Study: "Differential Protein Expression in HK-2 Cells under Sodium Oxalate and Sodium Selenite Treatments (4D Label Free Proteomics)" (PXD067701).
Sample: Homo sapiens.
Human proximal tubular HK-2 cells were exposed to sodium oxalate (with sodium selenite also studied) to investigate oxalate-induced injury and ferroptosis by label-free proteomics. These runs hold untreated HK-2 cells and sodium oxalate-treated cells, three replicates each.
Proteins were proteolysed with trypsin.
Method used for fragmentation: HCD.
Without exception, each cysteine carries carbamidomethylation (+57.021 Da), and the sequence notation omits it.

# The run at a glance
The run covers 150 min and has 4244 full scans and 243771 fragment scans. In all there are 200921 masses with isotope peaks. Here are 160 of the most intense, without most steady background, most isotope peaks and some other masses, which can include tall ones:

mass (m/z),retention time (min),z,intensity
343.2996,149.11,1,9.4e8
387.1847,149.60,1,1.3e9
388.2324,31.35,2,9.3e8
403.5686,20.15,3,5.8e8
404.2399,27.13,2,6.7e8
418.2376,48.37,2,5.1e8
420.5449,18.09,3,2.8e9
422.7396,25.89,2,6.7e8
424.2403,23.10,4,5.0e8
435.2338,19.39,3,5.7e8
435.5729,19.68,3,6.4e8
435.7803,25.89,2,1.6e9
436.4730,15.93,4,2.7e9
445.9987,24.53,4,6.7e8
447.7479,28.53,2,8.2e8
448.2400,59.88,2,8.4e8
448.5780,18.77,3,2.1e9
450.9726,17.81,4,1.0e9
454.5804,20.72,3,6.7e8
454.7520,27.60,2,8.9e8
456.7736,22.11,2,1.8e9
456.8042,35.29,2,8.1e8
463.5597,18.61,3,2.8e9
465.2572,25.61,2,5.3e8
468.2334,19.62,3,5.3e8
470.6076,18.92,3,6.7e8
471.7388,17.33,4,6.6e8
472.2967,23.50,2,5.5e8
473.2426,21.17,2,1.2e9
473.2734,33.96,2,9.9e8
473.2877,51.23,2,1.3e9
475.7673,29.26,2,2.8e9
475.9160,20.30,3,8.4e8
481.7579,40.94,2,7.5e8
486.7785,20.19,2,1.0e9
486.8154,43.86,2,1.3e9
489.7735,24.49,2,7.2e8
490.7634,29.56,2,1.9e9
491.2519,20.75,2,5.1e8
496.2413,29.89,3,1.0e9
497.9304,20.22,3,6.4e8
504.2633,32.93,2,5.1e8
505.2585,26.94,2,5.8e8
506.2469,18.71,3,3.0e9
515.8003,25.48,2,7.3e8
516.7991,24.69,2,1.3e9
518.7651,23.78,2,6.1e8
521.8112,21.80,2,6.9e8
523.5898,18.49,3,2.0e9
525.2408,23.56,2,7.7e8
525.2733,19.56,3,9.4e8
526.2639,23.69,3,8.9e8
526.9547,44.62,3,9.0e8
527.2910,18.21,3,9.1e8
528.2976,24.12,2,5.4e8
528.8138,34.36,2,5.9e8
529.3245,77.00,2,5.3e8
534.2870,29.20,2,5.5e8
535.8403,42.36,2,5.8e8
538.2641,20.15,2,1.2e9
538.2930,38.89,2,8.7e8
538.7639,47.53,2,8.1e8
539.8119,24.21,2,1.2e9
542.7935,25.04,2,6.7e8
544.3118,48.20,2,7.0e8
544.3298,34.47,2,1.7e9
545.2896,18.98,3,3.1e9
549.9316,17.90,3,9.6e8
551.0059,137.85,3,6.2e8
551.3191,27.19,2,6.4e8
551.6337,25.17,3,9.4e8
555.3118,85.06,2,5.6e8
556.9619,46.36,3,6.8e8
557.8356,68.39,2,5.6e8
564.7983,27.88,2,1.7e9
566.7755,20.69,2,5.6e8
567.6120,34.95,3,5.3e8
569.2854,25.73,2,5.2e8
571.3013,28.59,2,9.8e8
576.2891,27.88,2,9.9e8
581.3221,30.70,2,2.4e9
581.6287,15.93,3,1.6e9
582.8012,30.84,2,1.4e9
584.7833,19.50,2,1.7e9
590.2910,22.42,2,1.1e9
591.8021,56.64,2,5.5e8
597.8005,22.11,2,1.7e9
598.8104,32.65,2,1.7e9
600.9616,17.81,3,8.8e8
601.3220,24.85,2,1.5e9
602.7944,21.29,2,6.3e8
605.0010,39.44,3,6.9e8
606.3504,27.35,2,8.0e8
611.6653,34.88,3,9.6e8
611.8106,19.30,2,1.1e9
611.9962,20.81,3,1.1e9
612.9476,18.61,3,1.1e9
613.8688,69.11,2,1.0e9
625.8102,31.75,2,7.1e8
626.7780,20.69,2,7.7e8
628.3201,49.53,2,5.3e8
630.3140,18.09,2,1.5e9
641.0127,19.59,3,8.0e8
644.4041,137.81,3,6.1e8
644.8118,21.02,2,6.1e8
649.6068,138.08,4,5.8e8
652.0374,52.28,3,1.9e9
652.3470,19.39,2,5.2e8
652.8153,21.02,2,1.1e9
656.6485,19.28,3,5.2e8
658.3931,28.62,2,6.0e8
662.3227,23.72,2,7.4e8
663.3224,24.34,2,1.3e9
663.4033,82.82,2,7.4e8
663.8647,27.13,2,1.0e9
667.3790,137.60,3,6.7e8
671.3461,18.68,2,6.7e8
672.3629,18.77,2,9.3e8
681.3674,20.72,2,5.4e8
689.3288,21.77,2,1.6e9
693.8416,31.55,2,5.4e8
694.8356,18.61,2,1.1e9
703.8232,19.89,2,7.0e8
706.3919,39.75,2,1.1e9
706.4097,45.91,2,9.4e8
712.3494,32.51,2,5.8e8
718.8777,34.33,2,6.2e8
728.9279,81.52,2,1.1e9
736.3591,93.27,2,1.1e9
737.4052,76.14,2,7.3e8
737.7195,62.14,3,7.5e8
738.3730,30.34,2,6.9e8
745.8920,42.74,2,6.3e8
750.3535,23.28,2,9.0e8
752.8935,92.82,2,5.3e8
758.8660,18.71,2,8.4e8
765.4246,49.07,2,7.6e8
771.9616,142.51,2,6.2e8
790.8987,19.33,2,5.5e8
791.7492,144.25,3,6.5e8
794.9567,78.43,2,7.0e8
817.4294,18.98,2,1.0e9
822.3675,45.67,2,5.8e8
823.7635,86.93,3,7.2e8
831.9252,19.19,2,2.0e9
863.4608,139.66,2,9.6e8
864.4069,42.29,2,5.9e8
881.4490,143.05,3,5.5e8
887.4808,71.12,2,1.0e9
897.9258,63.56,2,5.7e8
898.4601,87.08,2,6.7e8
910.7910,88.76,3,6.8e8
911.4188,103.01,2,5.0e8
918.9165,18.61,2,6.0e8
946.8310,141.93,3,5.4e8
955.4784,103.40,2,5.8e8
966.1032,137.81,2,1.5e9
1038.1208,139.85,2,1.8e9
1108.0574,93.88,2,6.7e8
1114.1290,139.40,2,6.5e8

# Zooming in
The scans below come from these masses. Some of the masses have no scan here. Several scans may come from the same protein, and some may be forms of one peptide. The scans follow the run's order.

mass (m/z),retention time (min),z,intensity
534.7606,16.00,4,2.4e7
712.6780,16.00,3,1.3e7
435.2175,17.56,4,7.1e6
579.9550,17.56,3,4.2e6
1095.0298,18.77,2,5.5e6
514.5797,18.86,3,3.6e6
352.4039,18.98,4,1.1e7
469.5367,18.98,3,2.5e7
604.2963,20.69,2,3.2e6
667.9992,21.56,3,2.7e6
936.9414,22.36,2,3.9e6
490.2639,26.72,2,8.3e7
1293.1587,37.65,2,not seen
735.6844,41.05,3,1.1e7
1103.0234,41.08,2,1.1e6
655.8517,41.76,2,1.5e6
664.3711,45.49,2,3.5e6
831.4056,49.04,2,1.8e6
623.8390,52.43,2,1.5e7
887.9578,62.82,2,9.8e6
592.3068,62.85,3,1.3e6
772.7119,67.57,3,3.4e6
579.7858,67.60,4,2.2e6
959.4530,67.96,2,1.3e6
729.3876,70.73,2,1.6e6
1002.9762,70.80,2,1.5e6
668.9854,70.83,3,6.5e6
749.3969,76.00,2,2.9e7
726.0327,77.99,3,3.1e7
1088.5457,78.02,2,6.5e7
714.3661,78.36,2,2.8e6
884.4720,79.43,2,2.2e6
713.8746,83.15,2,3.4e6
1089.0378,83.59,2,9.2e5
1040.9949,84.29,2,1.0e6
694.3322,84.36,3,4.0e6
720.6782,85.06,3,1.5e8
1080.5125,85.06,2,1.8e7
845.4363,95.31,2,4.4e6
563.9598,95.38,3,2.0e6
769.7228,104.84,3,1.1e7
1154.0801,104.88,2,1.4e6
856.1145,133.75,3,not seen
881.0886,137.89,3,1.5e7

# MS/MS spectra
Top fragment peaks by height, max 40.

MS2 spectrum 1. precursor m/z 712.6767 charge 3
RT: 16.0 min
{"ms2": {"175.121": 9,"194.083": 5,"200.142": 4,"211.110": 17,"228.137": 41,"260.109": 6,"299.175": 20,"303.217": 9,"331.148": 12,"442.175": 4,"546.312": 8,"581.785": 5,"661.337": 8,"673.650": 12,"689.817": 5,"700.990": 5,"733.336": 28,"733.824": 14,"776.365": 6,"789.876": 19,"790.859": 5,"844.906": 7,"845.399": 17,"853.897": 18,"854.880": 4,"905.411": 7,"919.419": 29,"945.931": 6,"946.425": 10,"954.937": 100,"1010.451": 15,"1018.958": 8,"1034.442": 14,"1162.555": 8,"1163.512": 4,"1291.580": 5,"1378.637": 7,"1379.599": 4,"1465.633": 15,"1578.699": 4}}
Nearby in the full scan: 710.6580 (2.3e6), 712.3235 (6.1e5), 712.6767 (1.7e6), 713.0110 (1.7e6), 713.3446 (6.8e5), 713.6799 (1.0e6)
Explained peaks:
175.121  y1 +R
303.217  y2 +K
546.312  y4 +NE
661.337  y5 +D
776.365  y6 +D
905.411  y7 +E
1034.442  y8 +E
1162.555  y9 +K
581.785  y9++
1291.580  y10 +E
1378.637  y11 +S
689.817  y11++
1465.633  y12 +S
733.336  y12++
1578.699  y13 +I
789.876  y13++
853.897  y14++ +Q
919.419  y15++ +M
954.937  y16++ +A
1018.958  y17++ +Q
228.137  b2 +VQ
299.175  b3 +A
844.906  y14-H2O++
845.399  y14-NH3++
945.931  y16-H2O++
946.425  y16-NH3++
1010.451  y17-NH3++
211.110  b2-NH3
200.142  a2
260.109  internal MQ
331.148  internal QAM
ID: VQAMQISSEKEEDDNEKR
Posterior probability: 99%
Protein: Protein CDV3 homolog (CDV3, Q9UKY7)

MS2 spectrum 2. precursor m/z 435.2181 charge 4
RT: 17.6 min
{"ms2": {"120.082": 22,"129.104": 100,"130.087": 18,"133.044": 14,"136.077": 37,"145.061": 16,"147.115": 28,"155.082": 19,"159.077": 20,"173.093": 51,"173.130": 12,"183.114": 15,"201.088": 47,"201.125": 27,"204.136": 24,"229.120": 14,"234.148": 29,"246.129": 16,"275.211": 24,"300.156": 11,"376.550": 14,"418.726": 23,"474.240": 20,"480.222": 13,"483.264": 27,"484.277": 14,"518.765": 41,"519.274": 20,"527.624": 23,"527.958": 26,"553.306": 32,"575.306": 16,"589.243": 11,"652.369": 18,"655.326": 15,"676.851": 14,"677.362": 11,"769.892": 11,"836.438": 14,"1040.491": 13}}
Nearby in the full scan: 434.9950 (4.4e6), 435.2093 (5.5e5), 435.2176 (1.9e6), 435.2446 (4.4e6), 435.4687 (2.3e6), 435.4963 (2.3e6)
Explained peaks:
147.115  y1 +K
234.148  y2 +S
836.438  y7
418.726  y7++
518.765  y9++ +AE
575.306  y10++ +L
655.326  y11++ +C
480.222  y12+++ +E
201.088  b2 +AE
300.156  b3 +V
129.104  y1-H2O
130.087  y1-NH3
474.240  y8-H2O++
173.093  a2
133.044  Imm-C(cam)
ID: AEVECLAESHQHLSK
Posterior probability: 99%
Protein: Chromodomain-helicase-DNA-binding protein 4 (CHD4, Q14839) (or a close relative)

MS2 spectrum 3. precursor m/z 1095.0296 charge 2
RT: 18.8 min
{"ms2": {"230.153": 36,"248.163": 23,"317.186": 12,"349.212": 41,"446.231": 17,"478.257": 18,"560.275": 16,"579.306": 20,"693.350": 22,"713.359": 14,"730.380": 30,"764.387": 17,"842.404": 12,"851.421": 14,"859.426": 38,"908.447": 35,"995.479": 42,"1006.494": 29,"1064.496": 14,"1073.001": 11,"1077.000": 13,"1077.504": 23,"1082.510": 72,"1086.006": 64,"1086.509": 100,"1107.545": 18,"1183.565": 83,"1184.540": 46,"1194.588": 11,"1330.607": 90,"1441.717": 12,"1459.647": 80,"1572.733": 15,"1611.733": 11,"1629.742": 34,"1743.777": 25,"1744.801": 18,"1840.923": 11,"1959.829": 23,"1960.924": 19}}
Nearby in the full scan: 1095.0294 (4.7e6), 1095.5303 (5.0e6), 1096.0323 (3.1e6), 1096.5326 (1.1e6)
Explained peaks:
248.163  y2 +TK
349.212  y3 +T
478.257  y4 +E
579.306  y5 +T
693.350  y6 +N
764.387  y7 +A
851.421  y8 +S
908.447  y9 +G
995.479  y10 +S
1082.510  y11 +S
1183.565  y12 +T
230.153  b2 +TK
317.186  b3 +S
446.231  b4 +E
560.275  b5 +N
730.380  b7 +GL
859.426  b8 +E
1006.494  b9 +F
1107.545  b10 +T
1194.588  b11 +S
1064.496  y11-H2O
713.359  b7-NH3
842.404  b8-NH3
1086.509  p-NH3++
ID: TKSENGLEFTSSGSANTETTK
Posterior probability: 99%
Protein: Non-selective voltage-gated ion channel VDAC1 (VDAC1, P21796)

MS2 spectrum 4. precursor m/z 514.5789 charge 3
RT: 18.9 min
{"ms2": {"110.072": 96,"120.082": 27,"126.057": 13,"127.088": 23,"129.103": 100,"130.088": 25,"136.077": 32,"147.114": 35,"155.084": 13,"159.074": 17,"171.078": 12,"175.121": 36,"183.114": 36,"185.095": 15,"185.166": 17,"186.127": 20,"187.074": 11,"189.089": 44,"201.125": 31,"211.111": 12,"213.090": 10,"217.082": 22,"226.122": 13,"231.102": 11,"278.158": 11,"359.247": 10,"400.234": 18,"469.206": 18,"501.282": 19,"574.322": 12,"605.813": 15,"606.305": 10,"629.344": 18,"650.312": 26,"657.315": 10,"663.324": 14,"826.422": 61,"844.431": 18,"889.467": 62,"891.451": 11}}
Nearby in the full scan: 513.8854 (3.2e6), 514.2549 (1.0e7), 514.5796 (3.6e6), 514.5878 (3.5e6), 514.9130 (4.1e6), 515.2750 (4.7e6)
Explained peaks:
175.121  y1 +R
889.467  y8
605.813  y11++ +PSH
663.324  y12++ +D
217.082  b2 +SE
189.089  a2
110.072  Imm-H
ID: SEDPSHPSMALNTR
Posterior probability: 75%
Protein: Chromodomain-helicase-DNA-binding protein 4 (CHD4, Q14839), if the peptide is right

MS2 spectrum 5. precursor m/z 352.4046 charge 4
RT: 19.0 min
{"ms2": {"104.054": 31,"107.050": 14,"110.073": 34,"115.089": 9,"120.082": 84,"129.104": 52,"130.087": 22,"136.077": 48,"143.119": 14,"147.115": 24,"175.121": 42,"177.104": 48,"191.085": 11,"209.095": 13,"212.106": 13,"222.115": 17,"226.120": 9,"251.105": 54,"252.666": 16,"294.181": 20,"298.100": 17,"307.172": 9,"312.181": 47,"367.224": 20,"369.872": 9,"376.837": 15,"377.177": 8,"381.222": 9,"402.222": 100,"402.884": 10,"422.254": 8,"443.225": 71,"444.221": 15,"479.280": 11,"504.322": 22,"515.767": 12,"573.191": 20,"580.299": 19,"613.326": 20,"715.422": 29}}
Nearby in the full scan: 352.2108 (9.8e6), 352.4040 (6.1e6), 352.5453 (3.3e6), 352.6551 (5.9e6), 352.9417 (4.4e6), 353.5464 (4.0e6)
Explained peaks:
175.121  y1 +R
312.181  y2 +H
443.225  y3 +M
222.115  y3++
613.326  y5 +GI
307.172  y5++
376.837  y9+++
251.105  a2
104.054  Imm-M
110.073  Imm-H
136.077  Imm-Y
ID: DYCHSMGIMHR
Posterior probability: 99%
Protein: Casein kinase II subunit alpha (CSNK2A1, P68400) (or a close relative)

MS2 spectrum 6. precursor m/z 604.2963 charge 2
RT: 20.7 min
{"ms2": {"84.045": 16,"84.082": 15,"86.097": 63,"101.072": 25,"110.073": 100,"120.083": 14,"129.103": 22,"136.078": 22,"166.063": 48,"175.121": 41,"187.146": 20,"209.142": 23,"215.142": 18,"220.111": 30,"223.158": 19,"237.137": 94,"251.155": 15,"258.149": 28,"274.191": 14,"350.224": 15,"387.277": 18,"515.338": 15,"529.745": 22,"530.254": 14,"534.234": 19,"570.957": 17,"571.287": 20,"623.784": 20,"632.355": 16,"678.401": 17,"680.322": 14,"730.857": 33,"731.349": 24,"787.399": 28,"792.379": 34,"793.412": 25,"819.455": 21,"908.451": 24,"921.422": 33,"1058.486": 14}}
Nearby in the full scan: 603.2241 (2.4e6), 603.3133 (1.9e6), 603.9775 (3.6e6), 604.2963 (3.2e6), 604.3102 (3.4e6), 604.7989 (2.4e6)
Explained peaks:
175.121  y1 +R
274.191  y2 +V
387.277  y3 +L
515.338  y4 +Q
678.401  y5 +Y
908.451  y7 +DD
84.045  Imm-Q-NH3
86.097  Imm-L/I
101.072  Imm-Q
136.078  Imm-Y
ID: GNQDDYQLVR
Posterior probability: 99%
Protein: Casein kinase II subunit alpha (CSNK2A1, P68400) (or a close relative)

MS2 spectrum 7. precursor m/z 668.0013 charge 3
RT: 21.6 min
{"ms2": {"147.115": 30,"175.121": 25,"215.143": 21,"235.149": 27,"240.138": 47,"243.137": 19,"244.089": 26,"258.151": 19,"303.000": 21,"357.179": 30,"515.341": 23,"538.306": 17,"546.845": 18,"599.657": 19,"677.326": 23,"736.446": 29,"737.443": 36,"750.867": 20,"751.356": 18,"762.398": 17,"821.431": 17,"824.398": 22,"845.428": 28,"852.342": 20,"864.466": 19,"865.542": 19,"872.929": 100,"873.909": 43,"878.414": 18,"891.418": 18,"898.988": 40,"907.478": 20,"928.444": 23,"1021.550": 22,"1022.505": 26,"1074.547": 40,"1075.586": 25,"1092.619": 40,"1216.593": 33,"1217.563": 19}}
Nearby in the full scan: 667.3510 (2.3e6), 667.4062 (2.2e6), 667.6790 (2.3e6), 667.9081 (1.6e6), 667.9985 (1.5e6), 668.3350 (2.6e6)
Explained peaks:
175.121  y1 +R
515.341  y4 +QLV
907.478  y7 +NYD
1022.505  y8 +D
1216.593  y10 +GH
677.326  y11++ +H
750.867  y12++ +F
824.398  y13++ +F
872.929  y14++ +P
258.151  b2 +KE
928.444  y15-H2O++
240.138  b2-H2O
ID: KEPFFHGHDNYDQLVR
Posterior probability: 98%
Protein: Casein kinase II subunit alpha (CSNK2A1, P68400)

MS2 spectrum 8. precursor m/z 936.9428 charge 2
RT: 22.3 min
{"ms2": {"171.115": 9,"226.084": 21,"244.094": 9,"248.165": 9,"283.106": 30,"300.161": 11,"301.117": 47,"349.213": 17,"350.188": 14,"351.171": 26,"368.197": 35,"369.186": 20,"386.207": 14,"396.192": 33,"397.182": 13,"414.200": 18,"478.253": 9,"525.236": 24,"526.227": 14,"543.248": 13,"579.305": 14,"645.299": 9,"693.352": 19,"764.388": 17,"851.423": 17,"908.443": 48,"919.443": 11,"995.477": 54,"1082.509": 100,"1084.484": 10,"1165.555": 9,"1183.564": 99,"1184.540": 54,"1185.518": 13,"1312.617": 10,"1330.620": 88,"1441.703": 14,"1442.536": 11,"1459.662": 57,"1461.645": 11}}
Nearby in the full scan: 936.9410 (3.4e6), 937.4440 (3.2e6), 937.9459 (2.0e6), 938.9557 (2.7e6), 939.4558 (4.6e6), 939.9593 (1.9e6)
Against scan 3, this peptide measures about 316.17 Da lighter. Recurring here: scan 3's y5, y6, y7, y8, y9, y10, y11 and y12. Moved by the same mass: that scan's b5 to 244.094 (b2 here), b7 to 414.200 (b4 here), b8 to 543.248 (b5 here).
Explained peaks:
248.165  y2 +TK
349.213  y3 +T
478.253  y4 +E
579.305  y5 +T
693.352  y6 +N
764.388  y7 +A
851.423  y8 +S
908.443  y9 +G
995.477  y10 +S
1082.509  y11 +S
1183.564  y12 +T
1330.620  y13 +F
1459.662  y14 +E
244.094  b2 +EN
301.117  b3 +G
414.200  b4 +L
543.248  b5 +E
1165.555  y12-H2O
1312.617  y13-H2O
226.084  b2-H2O
283.106  b3-H2O
396.192  b4-H2O
397.182  b4-NH3
525.236  b5-H2O
526.227  b5-NH3
386.207  a4
171.115  internal GL
300.161  internal GLE
ID: ENGLEFTSSGSANTETTK
Posterior probability: 99%
Protein: Non-selective voltage-gated ion channel VDAC1 (VDAC1, P21796)

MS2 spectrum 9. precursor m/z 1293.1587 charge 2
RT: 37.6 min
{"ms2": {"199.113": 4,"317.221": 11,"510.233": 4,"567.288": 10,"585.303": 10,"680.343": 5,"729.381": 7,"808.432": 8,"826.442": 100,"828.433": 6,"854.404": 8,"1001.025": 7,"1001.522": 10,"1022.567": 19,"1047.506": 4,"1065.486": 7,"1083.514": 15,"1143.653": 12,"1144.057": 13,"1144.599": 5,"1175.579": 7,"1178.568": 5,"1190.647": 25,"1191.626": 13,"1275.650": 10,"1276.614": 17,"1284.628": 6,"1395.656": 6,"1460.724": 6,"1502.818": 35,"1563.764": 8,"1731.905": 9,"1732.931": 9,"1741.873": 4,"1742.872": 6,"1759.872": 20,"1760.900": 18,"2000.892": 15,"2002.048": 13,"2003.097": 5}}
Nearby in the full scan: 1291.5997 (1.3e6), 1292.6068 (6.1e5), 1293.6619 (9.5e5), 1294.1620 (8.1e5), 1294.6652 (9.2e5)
Explained peaks:
317.221  y3 +GIK
729.381  y7
826.442  y8 +P
1022.567  y10 +PV
1190.647  y12 +PA
1502.818  y15 +PNT
1731.905  y17 +TQ
1001.025  y20++ +PGD
199.113  b2 +TP
585.303  b6
854.404  b9 +PGD
1083.514  b11 +TQ
1395.656  b14 +PNT
1563.764  b16 +PA
1759.872  b18 +PV
808.432  y8-H2O
567.288  b6-H2O
1065.486  b11-H2O
1276.614  b13-H2O
1741.873  b18-H2O
1742.872  b18-NH3
1284.628  p-NH3++
1001.522  y20++ isotope
ID: TPTPSTPGDTQPNTPAPVPPAEDGIK
Posterior probability: 90%
Protein: Chromodomain-helicase-DNA-binding protein 4 (CHD4, Q14839)

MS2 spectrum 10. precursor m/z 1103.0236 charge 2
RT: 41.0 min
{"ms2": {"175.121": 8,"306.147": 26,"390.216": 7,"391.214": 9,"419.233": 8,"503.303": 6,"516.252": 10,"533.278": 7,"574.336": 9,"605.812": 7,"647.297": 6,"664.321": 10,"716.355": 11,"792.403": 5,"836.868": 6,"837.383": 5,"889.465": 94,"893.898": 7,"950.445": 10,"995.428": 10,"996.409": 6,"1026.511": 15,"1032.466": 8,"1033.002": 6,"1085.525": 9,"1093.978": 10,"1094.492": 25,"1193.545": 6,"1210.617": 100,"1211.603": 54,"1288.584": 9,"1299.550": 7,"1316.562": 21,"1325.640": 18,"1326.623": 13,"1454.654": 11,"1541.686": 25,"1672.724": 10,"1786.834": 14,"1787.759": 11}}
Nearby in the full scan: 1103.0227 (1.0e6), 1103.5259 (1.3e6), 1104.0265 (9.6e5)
Explained peaks:
175.121  y1 +R
390.216  y3 +NT
503.303  y4 +L
574.336  y5 +A
792.403  y7 +SM
889.465  y8 +P
1026.511  y9 +H
1210.617  y11 +PS
605.812  y11++
1325.640  y12 +D
1454.654  y13 +E
1541.686  y14 +S
1672.724  y15 +M
836.868  y15++
1786.834  y16 +N
893.898  y16++
950.445  y17++ +L
306.147  b3 +AAY
419.233  b4 +L
533.278  b5 +N
664.321  b6 +M
995.428  b9 +SED
1316.562  b12 +PSH
516.252  b5-NH3
647.297  b6-NH3
1299.550  b12-NH3
1094.492  p-NH3++
ID: AAYLNMSEDPSHPSMALNTR
Posterior probability: 99%
Protein: Chromodomain-helicase-DNA-binding protein 4 (CHD4, Q14839)

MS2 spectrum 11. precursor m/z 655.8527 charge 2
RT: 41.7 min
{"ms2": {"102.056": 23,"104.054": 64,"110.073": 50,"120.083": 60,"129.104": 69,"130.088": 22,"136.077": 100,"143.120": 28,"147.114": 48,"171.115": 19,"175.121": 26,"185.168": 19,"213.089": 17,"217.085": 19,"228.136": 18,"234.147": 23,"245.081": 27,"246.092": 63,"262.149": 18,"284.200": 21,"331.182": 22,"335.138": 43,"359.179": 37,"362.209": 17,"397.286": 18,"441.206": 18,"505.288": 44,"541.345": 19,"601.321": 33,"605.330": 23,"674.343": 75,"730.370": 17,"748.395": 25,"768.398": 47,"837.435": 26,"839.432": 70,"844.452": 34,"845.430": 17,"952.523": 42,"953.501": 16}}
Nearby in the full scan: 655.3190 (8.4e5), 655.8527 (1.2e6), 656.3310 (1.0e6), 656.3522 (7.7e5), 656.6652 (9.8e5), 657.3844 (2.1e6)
Explained peaks:
147.114  y1 +K
234.147  y2 +S
362.209  y3 +Q
605.330  y6 +SGV
768.398  y7 +Y
839.432  y8 +A
952.523  y9 +L
246.092  b3 +GGM
359.179  b4 +L
129.104  y1-H2O
130.088  y1-NH3
331.182  a4
228.136  internal VQ
104.054  Imm-M
136.077  Imm-Y
ID: GGMLLAYSGVQSK
Posterior probability: 99%
Protein: Calcium uptake protein 1, mitochondrial (MICU1, Q9BPX6)

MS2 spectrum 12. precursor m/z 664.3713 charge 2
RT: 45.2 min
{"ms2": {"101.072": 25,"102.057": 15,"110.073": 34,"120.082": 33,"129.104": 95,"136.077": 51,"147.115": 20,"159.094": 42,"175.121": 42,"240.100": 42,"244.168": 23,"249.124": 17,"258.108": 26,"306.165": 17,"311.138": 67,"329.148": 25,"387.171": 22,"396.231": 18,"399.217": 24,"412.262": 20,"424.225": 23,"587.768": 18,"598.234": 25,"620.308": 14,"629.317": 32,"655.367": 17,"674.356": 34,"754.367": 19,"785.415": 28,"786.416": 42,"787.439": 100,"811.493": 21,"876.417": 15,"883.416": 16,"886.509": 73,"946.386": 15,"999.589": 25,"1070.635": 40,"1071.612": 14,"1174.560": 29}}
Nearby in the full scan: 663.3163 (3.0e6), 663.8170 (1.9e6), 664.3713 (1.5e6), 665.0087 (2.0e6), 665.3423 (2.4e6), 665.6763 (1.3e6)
Explained peaks:
175.121  y1 +R
674.356  y5
787.439  y6 +I
886.509  y7 +V
999.589  y8 +L
1070.635  y9 +A
258.108  b2 +EQ
329.148  b3 +A
240.100  b2-H2O
311.138  b3-H2O
424.225  b4-H2O
102.057  a1
655.367  p-H2O++
412.262  internal QALV
101.072  Imm-Q
ID: EQALVIEEQLR
Posterior probability: 99%
Protein: Chromodomain-helicase-DNA-binding protein 4 (CHD4, Q14839) (or a close relative)

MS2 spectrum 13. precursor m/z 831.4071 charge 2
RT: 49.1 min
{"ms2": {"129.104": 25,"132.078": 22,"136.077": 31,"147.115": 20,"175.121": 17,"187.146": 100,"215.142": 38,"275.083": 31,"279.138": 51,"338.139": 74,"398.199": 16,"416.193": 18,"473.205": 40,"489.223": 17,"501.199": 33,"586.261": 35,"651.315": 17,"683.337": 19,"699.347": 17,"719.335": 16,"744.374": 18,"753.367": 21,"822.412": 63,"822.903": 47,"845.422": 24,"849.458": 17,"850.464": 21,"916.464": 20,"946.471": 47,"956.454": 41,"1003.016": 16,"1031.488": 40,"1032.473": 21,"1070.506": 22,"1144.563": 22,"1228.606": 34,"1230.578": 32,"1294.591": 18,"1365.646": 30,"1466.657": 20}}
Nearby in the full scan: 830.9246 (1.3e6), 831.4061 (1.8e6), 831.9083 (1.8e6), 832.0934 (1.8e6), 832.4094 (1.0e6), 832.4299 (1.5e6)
Explained peaks:
279.138  y2 +PY
416.193  y3 +H
744.374  y7
845.422  y8 +T
916.464  y9 +A
1031.488  y10 +D
1144.563  y11 +L
1032.473  b10
338.139  b3-NH3
501.199  b4-NH3
1228.606  b12-H2O
1365.646  b13-H2O
683.337  b13-H2O++
136.077  Imm-Y
ID: QPEYLDATGGTLHPY
Posterior probability: 99%
Protein: Chromodomain-helicase-DNA-binding protein 4 (CHD4, Q14839)

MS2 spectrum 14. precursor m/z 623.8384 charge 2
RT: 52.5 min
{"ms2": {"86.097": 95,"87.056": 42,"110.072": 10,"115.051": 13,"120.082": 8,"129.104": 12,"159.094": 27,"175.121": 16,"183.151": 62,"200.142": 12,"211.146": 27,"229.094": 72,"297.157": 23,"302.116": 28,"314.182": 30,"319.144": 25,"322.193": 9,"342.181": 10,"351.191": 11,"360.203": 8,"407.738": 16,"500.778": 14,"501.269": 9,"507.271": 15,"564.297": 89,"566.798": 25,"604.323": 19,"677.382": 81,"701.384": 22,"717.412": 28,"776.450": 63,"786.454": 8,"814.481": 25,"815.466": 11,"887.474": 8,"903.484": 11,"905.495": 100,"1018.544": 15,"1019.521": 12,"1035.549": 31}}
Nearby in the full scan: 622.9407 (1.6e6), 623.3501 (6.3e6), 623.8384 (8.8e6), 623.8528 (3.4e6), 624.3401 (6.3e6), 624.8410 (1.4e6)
Explained peaks:
175.121  y1 +R
360.203  y3 +NA
507.271  y4 +F
564.297  y5 +G
677.382  y6 +L
776.450  y7 +V
905.495  y8 +E
115.051  b2 +GG
229.094  b3 +N
342.181  b4 +I
887.474  b9
87.056  a2
319.144  internal GFN
86.097  Imm-L/I
120.082  Imm-F
ID: GGNIEVLGFNAR
Posterior probability: 99%
Protein: Chromodomain-helicase-DNA-binding protein 4 (CHD4, Q14839) (or a close relative)

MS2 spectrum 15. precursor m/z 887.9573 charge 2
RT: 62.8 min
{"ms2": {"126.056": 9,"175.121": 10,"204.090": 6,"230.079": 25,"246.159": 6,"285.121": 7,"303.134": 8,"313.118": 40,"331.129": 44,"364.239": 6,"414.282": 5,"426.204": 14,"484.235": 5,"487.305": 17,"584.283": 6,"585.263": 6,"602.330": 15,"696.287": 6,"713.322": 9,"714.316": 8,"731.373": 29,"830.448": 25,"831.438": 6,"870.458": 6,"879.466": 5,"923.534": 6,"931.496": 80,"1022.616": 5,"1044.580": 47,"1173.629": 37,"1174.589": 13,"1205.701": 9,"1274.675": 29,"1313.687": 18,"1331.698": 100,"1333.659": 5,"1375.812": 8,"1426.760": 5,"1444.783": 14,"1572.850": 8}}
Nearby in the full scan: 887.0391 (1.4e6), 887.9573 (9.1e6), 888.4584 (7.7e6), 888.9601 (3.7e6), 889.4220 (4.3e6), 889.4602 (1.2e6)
Explained peaks:
175.121  y1 +R
246.159  y2 +A
487.305  y4 +QL
602.330  y5 +D
731.373  y6 +E
830.448  y7 +V
931.496  y8 +T
1044.580  y9 +I
1173.629  y10 +E
1274.675  y11 +T
1331.698  y12 +G
1444.783  y13 +L
230.079  b2 +DN
331.129  b3 +T
1313.687  y12-H2O
1426.760  y13-H2O
313.118  b3-H2O
426.204  b4-H2O
585.263  b6-NH3
713.322  b7-H2O
303.134  a3
ID: DNTLGTEITVEDQLAR
Posterior probability: 99%
Protein: Non-selective voltage-gated ion channel VDAC1 (VDAC1, P21796)

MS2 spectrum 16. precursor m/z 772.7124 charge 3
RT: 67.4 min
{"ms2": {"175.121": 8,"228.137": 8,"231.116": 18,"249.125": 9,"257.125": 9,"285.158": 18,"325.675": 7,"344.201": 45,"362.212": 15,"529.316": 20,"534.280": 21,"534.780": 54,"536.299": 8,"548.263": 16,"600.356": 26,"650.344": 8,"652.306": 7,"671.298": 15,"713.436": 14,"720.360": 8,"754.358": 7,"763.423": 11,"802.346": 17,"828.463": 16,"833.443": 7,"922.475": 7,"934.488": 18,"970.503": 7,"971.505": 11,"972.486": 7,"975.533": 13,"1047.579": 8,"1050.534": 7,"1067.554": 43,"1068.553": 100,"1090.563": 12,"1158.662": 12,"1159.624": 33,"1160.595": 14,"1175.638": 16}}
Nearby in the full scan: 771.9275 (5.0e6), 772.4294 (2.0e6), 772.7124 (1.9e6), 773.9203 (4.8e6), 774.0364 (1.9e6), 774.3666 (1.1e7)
Explained peaks:
175.121  y1 +R
529.316  y5
600.356  y6 +A
713.436  y7 +I
828.463  y8 +D
975.533  y9 +F
1090.563  y10 +D
536.299  b4
650.344  b5 +N
325.675  b5++
763.423  b6 +L
548.263  b9++ +GCD
671.298  b11++ +MD
802.346  b13++ +FD
228.137  y4-NH3++
285.158  internal NLG
ID: REHINLGCDMDFDIAGPSIR
Posterior probability: 99%
Protein: Non-selective voltage-gated ion channel VDAC1 (VDAC1, P21796)

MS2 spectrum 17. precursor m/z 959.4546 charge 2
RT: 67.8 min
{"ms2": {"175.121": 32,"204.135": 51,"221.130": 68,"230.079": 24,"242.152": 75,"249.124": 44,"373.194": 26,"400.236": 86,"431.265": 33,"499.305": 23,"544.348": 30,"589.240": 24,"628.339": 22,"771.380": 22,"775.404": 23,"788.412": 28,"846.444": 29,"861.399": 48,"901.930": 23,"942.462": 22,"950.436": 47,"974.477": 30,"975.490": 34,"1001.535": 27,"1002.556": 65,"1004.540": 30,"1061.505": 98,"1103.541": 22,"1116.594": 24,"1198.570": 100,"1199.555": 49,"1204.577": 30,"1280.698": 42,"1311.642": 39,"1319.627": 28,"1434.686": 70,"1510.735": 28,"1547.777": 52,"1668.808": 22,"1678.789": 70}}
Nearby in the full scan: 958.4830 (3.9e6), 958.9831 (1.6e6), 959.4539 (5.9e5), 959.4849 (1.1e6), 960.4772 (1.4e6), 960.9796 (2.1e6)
Explained peaks:
175.121  y1 +R
861.399  y6
974.477  y7 +L
1061.505  y8 +S
1198.570  y9 +H
1311.642  y10 +L
771.380  y12++ +TE
901.930  y15++ +GGF
230.079  b3 +DGG
589.240  b6-H2O
950.436  p-H2O++
ID: DGGFTELHSLWQNEER
Posterior probability: 99%
Protein: Chromodomain-helicase-DNA-binding protein 4 (CHD4, Q14839)

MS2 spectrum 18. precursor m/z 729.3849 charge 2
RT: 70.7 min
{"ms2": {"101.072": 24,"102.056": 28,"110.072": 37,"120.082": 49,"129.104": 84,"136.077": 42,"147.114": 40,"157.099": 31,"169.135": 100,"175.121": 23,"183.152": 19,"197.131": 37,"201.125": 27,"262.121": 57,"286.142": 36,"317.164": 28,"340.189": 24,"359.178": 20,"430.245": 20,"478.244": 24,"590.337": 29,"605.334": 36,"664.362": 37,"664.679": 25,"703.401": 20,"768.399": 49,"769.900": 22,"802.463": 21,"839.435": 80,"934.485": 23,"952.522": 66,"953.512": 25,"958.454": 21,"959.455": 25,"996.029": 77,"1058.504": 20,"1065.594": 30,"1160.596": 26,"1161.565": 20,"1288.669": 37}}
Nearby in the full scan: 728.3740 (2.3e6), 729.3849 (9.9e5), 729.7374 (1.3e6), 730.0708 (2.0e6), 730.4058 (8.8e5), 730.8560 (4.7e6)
Against scan 11, this peptide measures about 147.06 Da heavier. Recurring here: that scan's y1, y6, y7, y8 and y9.
Explained peaks:
147.114  y1 +K
605.334  y6
768.399  y7 +Y
839.435  y8 +A
952.522  y9 +L
1065.594  y10 +L
262.121  b3 +FGG
129.104  y1-H2O
359.178  internal GGML
101.072  Imm-Q
120.082  Imm-F
136.077  Imm-Y
ID: FGGMLLAYSGVQSK
Posterior probability: 99%
Protein: Calcium uptake protein 1, mitochondrial (MICU1, Q9BPX6)

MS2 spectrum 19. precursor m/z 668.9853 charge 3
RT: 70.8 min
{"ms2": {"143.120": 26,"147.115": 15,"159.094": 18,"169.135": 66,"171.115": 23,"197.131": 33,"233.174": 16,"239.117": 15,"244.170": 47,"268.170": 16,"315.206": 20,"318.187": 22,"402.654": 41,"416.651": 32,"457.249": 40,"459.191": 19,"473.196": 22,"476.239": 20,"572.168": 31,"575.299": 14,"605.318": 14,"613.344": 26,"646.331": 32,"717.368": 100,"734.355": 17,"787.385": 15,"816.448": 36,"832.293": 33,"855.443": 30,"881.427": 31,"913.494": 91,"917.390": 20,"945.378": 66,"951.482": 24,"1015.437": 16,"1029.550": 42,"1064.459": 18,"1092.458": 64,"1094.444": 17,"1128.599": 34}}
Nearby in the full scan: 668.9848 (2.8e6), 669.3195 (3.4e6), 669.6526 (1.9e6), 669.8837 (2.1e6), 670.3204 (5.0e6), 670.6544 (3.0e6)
Explained peaks:
147.115  y1 +K
244.170  y2 +P
315.206  y3 +A
575.299  y5 +ME
646.331  y6 +A
717.368  y7 +A
816.448  y8 +V
913.494  y9 +P
457.249  y9++
572.168  b4
832.293  b6 +PY
416.651  b6++
945.378  b7 +L
473.196  b7++
1092.458  b8 +F
917.390  a7
1064.459  a8
143.120  internal VA-CO
169.135  internal PV-CO
171.115  internal VA
197.131  internal PV
268.170  internal PVA
ID: CCNHPYLFPVAAMEAPK
Posterior probability: 99%
Protein: Chromodomain-helicase-DNA-binding protein 4 (CHD4, Q14839)

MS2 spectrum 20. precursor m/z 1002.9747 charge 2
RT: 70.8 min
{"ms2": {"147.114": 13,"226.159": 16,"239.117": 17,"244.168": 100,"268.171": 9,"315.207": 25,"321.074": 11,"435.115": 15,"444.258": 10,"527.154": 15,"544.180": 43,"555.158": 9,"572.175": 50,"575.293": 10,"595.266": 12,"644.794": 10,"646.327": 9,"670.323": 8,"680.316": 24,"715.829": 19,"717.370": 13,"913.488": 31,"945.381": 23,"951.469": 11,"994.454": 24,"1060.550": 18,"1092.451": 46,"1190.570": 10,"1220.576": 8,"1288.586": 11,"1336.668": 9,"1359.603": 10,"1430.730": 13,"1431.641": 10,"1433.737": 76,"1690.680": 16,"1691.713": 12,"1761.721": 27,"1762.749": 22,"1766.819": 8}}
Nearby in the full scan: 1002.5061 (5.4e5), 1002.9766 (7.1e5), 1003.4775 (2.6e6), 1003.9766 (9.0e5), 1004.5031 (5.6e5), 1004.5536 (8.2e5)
The same neutral mass as scan 19, at another charge and at about the same time. Recurring here: scan 19's b8, y1, y2, y3, y5, y6, y7 and y9.
Explained peaks:
147.114  y1 +K
244.168  y2 +P
315.207  y3 +A
444.258  y4 +E
575.293  y5 +M
646.327  y6 +A
717.370  y7 +A
913.488  y9 +PV
1060.550  y10 +F
1433.737  y13 +PYL
321.074  b2 +CC
435.115  b3 +N
572.175  b4 +H
945.381  b7 +PYL
1092.451  b8 +F
595.266  b9++ +P
1288.586  b10 +V
644.794  b10++
1359.603  b11 +A
680.316  b11++
715.829  b12++ +A
226.159  y2-H2O
555.158  b4-NH3
544.180  a4
994.454  p-NH3++
268.171  internal PVA
ID: CCNHPYLFPVAAMEAPK
Posterior probability: 99%
Protein: Chromodomain-helicase-DNA-binding protein 4 (CHD4, Q14839)

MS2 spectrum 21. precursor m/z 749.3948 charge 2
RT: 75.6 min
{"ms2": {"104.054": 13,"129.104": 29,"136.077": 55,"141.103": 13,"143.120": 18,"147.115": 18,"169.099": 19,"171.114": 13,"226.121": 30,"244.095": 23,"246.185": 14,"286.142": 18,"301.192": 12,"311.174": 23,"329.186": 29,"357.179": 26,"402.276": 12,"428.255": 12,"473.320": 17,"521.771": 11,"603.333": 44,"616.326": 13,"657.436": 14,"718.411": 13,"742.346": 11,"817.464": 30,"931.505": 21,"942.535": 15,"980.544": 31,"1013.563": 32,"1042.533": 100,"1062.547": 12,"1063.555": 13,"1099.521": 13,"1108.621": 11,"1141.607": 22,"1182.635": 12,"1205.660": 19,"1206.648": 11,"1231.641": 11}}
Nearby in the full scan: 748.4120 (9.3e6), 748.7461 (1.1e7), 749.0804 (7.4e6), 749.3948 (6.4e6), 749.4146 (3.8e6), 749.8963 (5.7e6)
Explained peaks:
147.115  y1 +K
301.192  y3 +GP
1042.533  y9
521.771  y9++
1141.607  y10 +V
244.095  b3 +ADG
357.179  b4 +I
129.104  y1-H2O
329.186  a4
286.142  internal DGI
742.346  internal PETWID
ID: ADGIVPETWIDGPK
Posterior probability: 90%
Protein: Large ribosomal subunit protein uL24m (MRPL24, Q96A35)

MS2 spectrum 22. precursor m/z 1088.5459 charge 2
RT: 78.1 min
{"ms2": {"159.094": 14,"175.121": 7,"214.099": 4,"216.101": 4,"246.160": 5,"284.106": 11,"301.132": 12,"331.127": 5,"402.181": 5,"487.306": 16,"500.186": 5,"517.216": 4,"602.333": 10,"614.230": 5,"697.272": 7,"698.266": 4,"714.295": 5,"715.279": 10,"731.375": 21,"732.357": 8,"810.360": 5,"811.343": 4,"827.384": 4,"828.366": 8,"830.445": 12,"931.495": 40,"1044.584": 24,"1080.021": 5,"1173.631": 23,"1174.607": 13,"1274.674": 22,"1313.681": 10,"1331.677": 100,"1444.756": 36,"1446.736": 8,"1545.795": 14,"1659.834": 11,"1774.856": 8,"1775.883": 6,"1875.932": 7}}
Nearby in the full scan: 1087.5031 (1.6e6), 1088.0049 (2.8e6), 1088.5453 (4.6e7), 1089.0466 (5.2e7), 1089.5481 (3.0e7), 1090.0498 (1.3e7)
Against scan 15, this peptide measures about 401.18 Da heavier. Recurring here: that scan's y6, y7, y8, y9, y10, y11, y12 and y13.
Explained peaks:
175.121  y1 +R
246.160  y2 +A
487.306  y4 +QL
602.333  y5 +D
731.375  y6 +E
830.445  y7 +V
931.495  y8 +T
1044.584  y9 +I
1173.631  y10 +E
1274.674  y11 +T
1331.677  y12 +G
1444.756  y13 +L
1545.795  y14 +T
1659.834  y15 +N
1774.856  y16 +D
1875.932  y17 +T
301.132  b2 +WN
402.181  b3 +T
517.216  b4 +D
1313.681  y12-H2O
284.106  b2-NH3
500.186  b4-NH3
614.230  b5-NH3
714.295  b6-H2O
715.279  b6-NH3
827.384  b7-H2O
828.366  b7-NH3
1080.021  p-NH3++
216.101  internal NT
331.127  internal NTD
159.094  Imm-W
ID: WNTDNTLGTEITVEDQLAR
Posterior probability: 99%
Protein: Non-selective voltage-gated ion channel VDAC1 (VDAC1, P21796)

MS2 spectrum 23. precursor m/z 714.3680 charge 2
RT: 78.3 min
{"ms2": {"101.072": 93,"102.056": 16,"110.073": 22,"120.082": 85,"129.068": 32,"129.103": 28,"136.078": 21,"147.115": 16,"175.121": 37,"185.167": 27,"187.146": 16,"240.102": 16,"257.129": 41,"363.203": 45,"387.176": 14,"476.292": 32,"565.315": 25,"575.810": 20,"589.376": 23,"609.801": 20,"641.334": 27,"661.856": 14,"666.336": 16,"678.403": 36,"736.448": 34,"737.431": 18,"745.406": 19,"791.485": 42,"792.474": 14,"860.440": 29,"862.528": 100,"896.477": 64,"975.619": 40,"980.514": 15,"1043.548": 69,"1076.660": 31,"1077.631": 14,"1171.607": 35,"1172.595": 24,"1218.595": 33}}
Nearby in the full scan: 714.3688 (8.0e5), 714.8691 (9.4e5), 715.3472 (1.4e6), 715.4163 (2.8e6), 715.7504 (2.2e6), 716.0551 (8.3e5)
Explained peaks:
175.121  y1 +R
363.203  y3 +ST
476.292  y4 +L
589.376  y5 +L
736.448  y6 +F
896.477  y7 +C
1043.548  y8 +F
1171.607  y9 +Q
129.068  b2 +GA
257.129  b3 +Q
641.334  y10-H2O++
240.102  b3-NH3
101.072  a2
120.082  Imm-F
ID: GAQQFCFLLSTR
Posterior probability: 99%
Protein: Chromodomain-helicase-DNA-binding protein 4 (CHD4, Q14839) (or a close relative)

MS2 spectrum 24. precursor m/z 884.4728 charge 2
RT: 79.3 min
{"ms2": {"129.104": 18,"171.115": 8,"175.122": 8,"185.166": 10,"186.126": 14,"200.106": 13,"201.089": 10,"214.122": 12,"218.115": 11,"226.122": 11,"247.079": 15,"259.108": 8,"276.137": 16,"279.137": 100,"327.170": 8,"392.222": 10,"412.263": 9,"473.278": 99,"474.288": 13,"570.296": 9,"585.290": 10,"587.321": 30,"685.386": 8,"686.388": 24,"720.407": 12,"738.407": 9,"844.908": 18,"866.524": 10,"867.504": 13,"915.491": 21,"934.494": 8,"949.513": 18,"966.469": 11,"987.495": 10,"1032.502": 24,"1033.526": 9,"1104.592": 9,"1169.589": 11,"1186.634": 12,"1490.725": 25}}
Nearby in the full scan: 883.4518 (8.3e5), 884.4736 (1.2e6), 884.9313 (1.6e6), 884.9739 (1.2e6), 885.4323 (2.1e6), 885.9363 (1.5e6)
Explained peaks:
218.115  y2 +QA
214.122  b2 +NV
934.494  b9
1104.592  b11 +GL
201.089  y2-NH3
186.126  a2
ID: NVNAGGHK(carb)LGLGLEFQA
Posterior probability: 35%
Protein: Non-selective voltage-gated ion channel VDAC1 (VDAC1, P21796), if the peptide is right

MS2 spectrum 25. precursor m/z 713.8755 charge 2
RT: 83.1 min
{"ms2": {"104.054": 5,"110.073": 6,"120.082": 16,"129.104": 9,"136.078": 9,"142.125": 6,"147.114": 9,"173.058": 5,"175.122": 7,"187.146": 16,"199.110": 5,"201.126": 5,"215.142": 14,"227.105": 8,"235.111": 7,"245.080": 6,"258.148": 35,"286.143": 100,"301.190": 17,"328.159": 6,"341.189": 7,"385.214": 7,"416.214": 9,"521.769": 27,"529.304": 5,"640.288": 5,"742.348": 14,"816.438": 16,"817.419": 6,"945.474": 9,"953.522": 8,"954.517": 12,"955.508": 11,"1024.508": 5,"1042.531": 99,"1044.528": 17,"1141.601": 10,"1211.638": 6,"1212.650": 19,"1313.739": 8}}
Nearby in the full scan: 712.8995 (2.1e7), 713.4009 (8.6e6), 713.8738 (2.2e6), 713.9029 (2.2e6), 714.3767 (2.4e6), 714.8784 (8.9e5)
Against scan 21, this peptide measures about 71.04 Da lighter. Shared peaks include that scan's y1, y3, y9, y9++ and y10. Moved by the same mass: that scan's b3 to 173.058 (b2 here), b4 to 286.143 (b3 here).
Explained peaks:
147.114  y1 +K
301.190  y3 +GP
416.214  y4 +D
529.304  y5 +I
816.438  y7 +TW
945.474  y8 +E
1042.531  y9 +P
521.769  y9++
1141.601  y10 +V
173.058  b2 +DG
286.143  b3 +I
385.214  b4 +V
129.104  y1-H2O
258.148  a3
199.110  internal PE-CO
227.105  internal PE
742.348  internal PETWID
ID: DGIVPETWIDGPK
Posterior probability: 99%
Protein: Large ribosomal subunit protein uL24m (MRPL24, Q96A35)

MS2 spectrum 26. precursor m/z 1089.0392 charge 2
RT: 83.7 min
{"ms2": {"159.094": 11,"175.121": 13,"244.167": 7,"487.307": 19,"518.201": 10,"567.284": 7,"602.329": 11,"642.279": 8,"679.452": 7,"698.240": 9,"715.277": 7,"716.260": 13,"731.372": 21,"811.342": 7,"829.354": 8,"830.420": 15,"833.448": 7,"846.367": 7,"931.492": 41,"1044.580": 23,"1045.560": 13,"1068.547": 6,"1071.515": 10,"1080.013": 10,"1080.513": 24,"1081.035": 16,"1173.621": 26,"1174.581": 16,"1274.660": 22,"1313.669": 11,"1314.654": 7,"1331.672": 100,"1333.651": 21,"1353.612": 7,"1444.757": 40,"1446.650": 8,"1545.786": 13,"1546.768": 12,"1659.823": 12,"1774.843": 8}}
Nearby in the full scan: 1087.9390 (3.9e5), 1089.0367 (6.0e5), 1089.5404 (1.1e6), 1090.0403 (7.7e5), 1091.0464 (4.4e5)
Compared with scan 22, the neutral mass is about 0.99 Da heavier. The peaks in common include scan 22's y8, y9, y10, y11, y12, y13, y14 and y15. Moved by the same mass: scan 22's b4 to 518.201.
Explained peaks:
175.121  y1 +R
487.307  y4 +QLA
602.329  y5 +D
731.372  y6 +E
931.492  y8 +TV
1044.580  y9 +I
1173.621  y10 +E
1274.660  y11 +T
1331.672  y12 +G
1444.757  y13 +L
1545.786  y14 +T
1659.823  y15 +N
830.420  y15++
518.201  b4
846.367  b7 +NTL
1446.650  b13
1313.669  y12-H2O
1314.654  y12-NH3
715.277  b6-H2O
716.260  b6-NH3
829.354  b7-NH3
1080.013  p-H2O++
1080.513  p-NH3++
159.094  Imm-W
ID: WN(deam)TDNTLGTEITVEDQLAR
Posterior probability: 90%
Protein: Non-selective voltage-gated ion channel VDAC1 (VDAC1, P21796)

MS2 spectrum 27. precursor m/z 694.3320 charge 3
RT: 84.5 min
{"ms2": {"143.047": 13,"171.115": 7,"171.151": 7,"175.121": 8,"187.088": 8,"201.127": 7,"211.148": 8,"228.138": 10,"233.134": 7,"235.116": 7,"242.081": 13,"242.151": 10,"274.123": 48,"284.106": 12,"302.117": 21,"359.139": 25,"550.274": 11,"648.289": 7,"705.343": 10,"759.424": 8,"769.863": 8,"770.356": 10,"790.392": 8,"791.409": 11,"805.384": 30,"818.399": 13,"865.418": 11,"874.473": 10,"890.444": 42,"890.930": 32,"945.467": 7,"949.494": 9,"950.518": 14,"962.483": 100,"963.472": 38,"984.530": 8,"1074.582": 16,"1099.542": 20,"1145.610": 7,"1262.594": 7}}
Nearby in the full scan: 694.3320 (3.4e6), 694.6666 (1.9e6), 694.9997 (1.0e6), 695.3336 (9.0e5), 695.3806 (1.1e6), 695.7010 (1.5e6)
Explained peaks:
175.121  y1 +R
865.418  y7
962.483  y8 +P
1099.542  y9 +H
550.274  y9++
1262.594  y10 +Y
705.343  y11++ +F
769.863  y12++ +E
805.384  y13++ +A
890.444  y15++ +GL
302.117  b2 +DW
359.139  b3 +G
790.392  y6-H2O
284.106  b2-H2O
274.123  a2
171.115  internal GL
242.151  internal GLA
ID: DWGLAEFYHPGQEYNVR
Posterior probability: 99%
Protein: Casein kinase II subunit alpha (CSNK2A1, P68400) (or a close relative)

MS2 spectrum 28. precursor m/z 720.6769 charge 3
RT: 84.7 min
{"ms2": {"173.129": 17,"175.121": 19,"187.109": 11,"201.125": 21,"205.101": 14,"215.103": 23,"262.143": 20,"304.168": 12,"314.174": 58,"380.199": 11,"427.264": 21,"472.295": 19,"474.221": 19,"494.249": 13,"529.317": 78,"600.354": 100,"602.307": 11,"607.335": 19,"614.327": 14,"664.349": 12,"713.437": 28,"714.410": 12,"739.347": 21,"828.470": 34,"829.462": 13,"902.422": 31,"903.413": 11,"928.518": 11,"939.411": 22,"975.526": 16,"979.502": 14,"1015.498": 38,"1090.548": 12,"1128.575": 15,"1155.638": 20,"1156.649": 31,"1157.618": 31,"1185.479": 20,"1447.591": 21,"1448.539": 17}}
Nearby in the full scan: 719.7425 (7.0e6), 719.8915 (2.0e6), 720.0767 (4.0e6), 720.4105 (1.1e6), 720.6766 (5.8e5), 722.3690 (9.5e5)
Relative to scan 16, the neutral mass is about 156.11 Da lighter. The peaks in common include scan 16's y1, y5, y6, y7, y8, y9 and y10. Shifted by that mass: that scan's b4 to 380.199 (b3 here), b5 to 494.249 (b4 here).
Explained peaks:
175.121  y1 +R
472.295  y4 +PSI
529.317  y5 +G
600.354  y6 +A
713.437  y7 +I
828.470  y8 +D
975.526  y9 +F
1090.548  y10 +D
380.199  b3 +EHI
494.249  b4 +N
607.335  b5 +L
304.168  b5++
664.349  b6 +G
939.411  b8 +CD
1185.479  b10 +MD
1447.591  b12 +FD
602.307  y11-H2O++
173.129  internal SI-CO
201.125  internal SI
ID: EHINLGCDMDFDIAGPSIR
Posterior probability: 99%
Protein: Non-selective voltage-gated ion channel VDAC1 (VDAC1, P21796)

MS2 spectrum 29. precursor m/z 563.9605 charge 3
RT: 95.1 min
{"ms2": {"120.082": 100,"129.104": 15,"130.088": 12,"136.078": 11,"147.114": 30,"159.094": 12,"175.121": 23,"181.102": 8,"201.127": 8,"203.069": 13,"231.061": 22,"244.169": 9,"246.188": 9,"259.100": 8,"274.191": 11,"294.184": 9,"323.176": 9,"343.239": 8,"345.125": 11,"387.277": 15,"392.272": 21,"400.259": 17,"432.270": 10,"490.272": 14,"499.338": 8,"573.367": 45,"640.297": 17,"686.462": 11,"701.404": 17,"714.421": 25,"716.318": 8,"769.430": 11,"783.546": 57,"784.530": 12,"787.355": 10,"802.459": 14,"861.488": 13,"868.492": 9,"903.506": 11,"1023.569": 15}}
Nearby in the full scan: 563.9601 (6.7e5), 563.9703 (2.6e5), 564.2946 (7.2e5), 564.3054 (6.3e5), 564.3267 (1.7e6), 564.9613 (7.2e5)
Explained peaks:
175.121  y1 +R
274.191  y2 +V
387.277  y3 +L
802.459  y6 +TQW
787.355  b7
323.176  internal PPQ
120.082  Imm-F
159.094  Imm-W
ID: MPPQDAFTTQWLVR
Posterior probability: 90%
Protein: Chromodomain-helicase-DNA-binding protein 4 (CHD4, Q14839) (or a close relative)

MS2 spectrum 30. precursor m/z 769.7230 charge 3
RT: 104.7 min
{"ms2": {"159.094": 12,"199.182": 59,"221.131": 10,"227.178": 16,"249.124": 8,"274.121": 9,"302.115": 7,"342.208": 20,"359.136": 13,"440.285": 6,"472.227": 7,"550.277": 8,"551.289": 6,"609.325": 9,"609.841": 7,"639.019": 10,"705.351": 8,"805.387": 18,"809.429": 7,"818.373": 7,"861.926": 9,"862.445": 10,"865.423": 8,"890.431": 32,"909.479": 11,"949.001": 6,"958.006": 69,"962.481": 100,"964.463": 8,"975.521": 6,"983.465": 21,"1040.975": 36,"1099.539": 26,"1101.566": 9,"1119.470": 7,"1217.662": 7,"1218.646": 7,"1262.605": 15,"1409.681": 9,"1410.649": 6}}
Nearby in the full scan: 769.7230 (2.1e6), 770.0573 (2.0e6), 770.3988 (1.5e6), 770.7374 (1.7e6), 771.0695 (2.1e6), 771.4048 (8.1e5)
Compared with scan 27, this peptide measures about 226.17 Da heavier. The peaks in common include that scan's y7, y8, y9, y9++, y10, y11++, y13++ and y15++.
Explained peaks:
551.289  y4
865.423  y7 +GQE
962.481  y8 +P
1099.539  y9 +H
550.277  y9++
1262.605  y10 +Y
1409.681  y11 +F
705.351  y11++
805.387  y13++ +AE
861.926  y14++ +L
890.431  y15++ +G
983.465  y16++ +W
1040.975  y17++ +D
227.178  b2 +LI
342.208  b3 +D
199.182  a2
274.121  internal DW-CO
302.115  internal DW
472.227  internal IDWG
159.094  Imm-W
ID: LIDWGLAEFYHPGQEYNVR
Posterior probability: 99%
Protein: Casein kinase II subunit alpha (CSNK2A1, P68400) (or a close relative)

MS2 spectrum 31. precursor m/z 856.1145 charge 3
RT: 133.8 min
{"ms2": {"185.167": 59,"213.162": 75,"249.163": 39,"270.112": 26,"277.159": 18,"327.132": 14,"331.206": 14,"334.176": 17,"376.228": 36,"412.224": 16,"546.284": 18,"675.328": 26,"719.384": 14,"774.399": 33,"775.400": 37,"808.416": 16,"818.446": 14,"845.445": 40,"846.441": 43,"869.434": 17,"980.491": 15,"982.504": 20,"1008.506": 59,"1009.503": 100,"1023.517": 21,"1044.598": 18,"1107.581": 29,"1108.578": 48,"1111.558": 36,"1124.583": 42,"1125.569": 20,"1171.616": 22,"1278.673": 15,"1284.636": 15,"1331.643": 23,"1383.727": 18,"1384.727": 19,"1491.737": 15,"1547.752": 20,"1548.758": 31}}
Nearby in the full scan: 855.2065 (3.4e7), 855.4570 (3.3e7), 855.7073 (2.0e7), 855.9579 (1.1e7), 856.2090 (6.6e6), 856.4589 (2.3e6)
Explained peaks: nothing assigned
ID: no peptide assigned

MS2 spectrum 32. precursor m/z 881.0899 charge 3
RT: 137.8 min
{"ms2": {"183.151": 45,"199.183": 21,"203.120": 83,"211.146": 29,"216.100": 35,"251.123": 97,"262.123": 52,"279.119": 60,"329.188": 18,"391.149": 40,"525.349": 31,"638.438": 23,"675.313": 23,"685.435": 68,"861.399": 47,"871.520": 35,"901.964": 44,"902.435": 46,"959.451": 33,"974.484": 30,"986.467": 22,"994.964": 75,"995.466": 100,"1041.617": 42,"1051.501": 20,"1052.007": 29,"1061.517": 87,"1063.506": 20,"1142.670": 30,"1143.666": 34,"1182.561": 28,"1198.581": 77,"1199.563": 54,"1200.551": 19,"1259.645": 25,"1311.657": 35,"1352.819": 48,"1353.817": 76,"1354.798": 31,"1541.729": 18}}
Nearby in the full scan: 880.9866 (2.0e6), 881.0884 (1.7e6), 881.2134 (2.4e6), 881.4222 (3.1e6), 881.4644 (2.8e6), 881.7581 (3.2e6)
Against scan 17, the neutral mass is about 723.35 Da heavier. Recurring here: scan 17's y6, y7, y8, y9 and y10.
Explained peaks:
675.313  y5
861.399  y6 +W
974.484  y7 +L
1061.517  y8 +S
1198.581  y9 +H
1311.657  y10 +L
1541.729  y12 +TE
959.451  y16++
994.964  y17++ +A
1051.501  y18++ +I
279.119  b2 +FM
986.467  y17-NH3++
251.123  a2
262.123  internal GGF
995.466  y17++ isotope
1052.007  y18++ isotope
ID: FMFNIADGGFTELHSLWQNEER
Posterior probability: 99%
Protein: Chromodomain-helicase-DNA-binding protein 4 (CHD4, Q14839)

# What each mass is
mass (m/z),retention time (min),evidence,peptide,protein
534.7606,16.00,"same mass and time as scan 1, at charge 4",VQAMQISSEKEEDDNEKR,CDV3
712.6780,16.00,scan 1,VQAMQISSEKEEDDNEKR,CDV3
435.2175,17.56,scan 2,AEVECLAESHQHLSK,CHD4 (or a close relative)
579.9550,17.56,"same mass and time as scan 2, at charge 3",AEVECLAESHQHLSK,CHD4 (or a close relative)
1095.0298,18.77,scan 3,TKSENGLEFTSSGSANTETTK,VDAC1
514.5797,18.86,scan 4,SEDPSHPSMALNTR (uncertain),"CHD4, if the peptide is right"
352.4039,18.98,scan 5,DYCHSMGIMHR,CSNK2A1 (or a close relative)
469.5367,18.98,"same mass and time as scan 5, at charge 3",DYCHSMGIMHR,CSNK2A1 (or a close relative)
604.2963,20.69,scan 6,GNQDDYQLVR,CSNK2A1 (or a close relative)
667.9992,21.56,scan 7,KEPFFHGHDNYDQLVR,CSNK2A1
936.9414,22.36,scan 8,ENGLEFTSSGSANTETTK,VDAC1
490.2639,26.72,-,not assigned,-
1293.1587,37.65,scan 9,TPTPSTPGDTQPNTPAPVPPAEDGIK,CHD4
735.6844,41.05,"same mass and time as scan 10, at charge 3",AAYLNMSEDPSHPSMALNTR,CHD4
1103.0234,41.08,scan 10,AAYLNMSEDPSHPSMALNTR,CHD4
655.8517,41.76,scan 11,GGMLLAYSGVQSK,MICU1
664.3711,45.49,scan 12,EQALVIEEQLR,CHD4 (or a close relative)
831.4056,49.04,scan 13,QPEYLDATGGTLHPY,CHD4
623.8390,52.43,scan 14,GGNIEVLGFNAR,CHD4 (or a close relative)
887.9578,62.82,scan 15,DNTLGTEITVEDQLAR,VDAC1
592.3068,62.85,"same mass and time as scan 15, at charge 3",DNTLGTEITVEDQLAR,VDAC1
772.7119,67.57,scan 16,REHINLGCDMDFDIAGPSIR,VDAC1
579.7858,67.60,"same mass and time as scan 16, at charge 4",REHINLGCDMDFDIAGPSIR,VDAC1
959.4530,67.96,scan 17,DGGFTELHSLWQNEER,CHD4
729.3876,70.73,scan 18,FGGMLLAYSGVQSK,MICU1
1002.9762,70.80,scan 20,CCNHPYLFPVAAMEAPK,CHD4
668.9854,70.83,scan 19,CCNHPYLFPVAAMEAPK,CHD4
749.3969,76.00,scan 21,ADGIVPETWIDGPK,MRPL24
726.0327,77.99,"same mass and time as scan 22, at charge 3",WNTDNTLGTEITVEDQLAR,VDAC1
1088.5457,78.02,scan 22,WNTDNTLGTEITVEDQLAR,VDAC1
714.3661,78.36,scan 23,GAQQFCFLLSTR,CHD4 (or a close relative)
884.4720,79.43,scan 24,NVNAGGHK(carb)LGLGLEFQA (only a guess),"VDAC1, if the peptide is right"
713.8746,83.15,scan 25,DGIVPETWIDGPK,MRPL24
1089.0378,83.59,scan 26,WN(deam)TDNTLGTEITVEDQLAR,VDAC1
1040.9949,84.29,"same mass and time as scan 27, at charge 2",DWGLAEFYHPGQEYNVR,CSNK2A1 (or a close relative)
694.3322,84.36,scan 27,DWGLAEFYHPGQEYNVR,CSNK2A1 (or a close relative)
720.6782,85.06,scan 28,EHINLGCDMDFDIAGPSIR,VDAC1
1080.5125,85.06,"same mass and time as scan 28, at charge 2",EHINLGCDMDFDIAGPSIR,VDAC1
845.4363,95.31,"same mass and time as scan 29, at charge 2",MPPQDAFTTQWLVR,CHD4 (or a close relative)
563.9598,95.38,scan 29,MPPQDAFTTQWLVR,CHD4 (or a close relative)
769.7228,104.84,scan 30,LIDWGLAEFYHPGQEYNVR,CSNK2A1 (or a close relative)
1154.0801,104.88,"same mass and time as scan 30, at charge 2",LIDWGLAEFYHPGQEYNVR,CSNK2A1 (or a close relative)
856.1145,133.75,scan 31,not assigned,-
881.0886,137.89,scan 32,FMFNIADGGFTELHSLWQNEER,CHD4

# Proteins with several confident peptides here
- Scans 2, 9, 10, 12, 13, 14, 17, 19, 20, 23, 29 and 32: 11 peptides of Chromodomain-helicase-DNA-binding protein 4 (CHD4, Q14839). These scans cover residues 715-729, 1018-1034, 1116-1127, 1408-1419, 1433-1446, 1540-1565, 1696-1717, 1790-1800, 1802-1821 and 1823-1837 of its 1912 residues. 5 of the peptides could also come from a close relative. Scan 4 may belong here too.
- Scans 3, 8, 15, 16, 22, 26 and 28: 6 peptides of Non-selective voltage-gated ion channel VDAC1 (VDAC1, P21796). These scans cover residues 33-53, 75-93 and 120-139 of its 283 residues. Scan 24 may belong here too.
- Scans 5, 6, 7, 27 and 30: 5 peptides of Casein kinase II subunit alpha (CSNK2A1, P68400). These scans cover residues 34-43, 145-155, 173-191 and 229-244 of its 391 residues. 4 of the peptides could also come from a close relative.
- Scans 11 and 18: 2 peptides of Calcium uptake protein 1, mitochondrial (MICU1, Q9BPX6). These scans cover residues 327-340 of its 476 residues.
- Scans 21 and 25: 2 peptides of Large ribosomal subunit protein uL24m (MRPL24, Q96A35). These scans cover residues 162-175 of its 216 residues.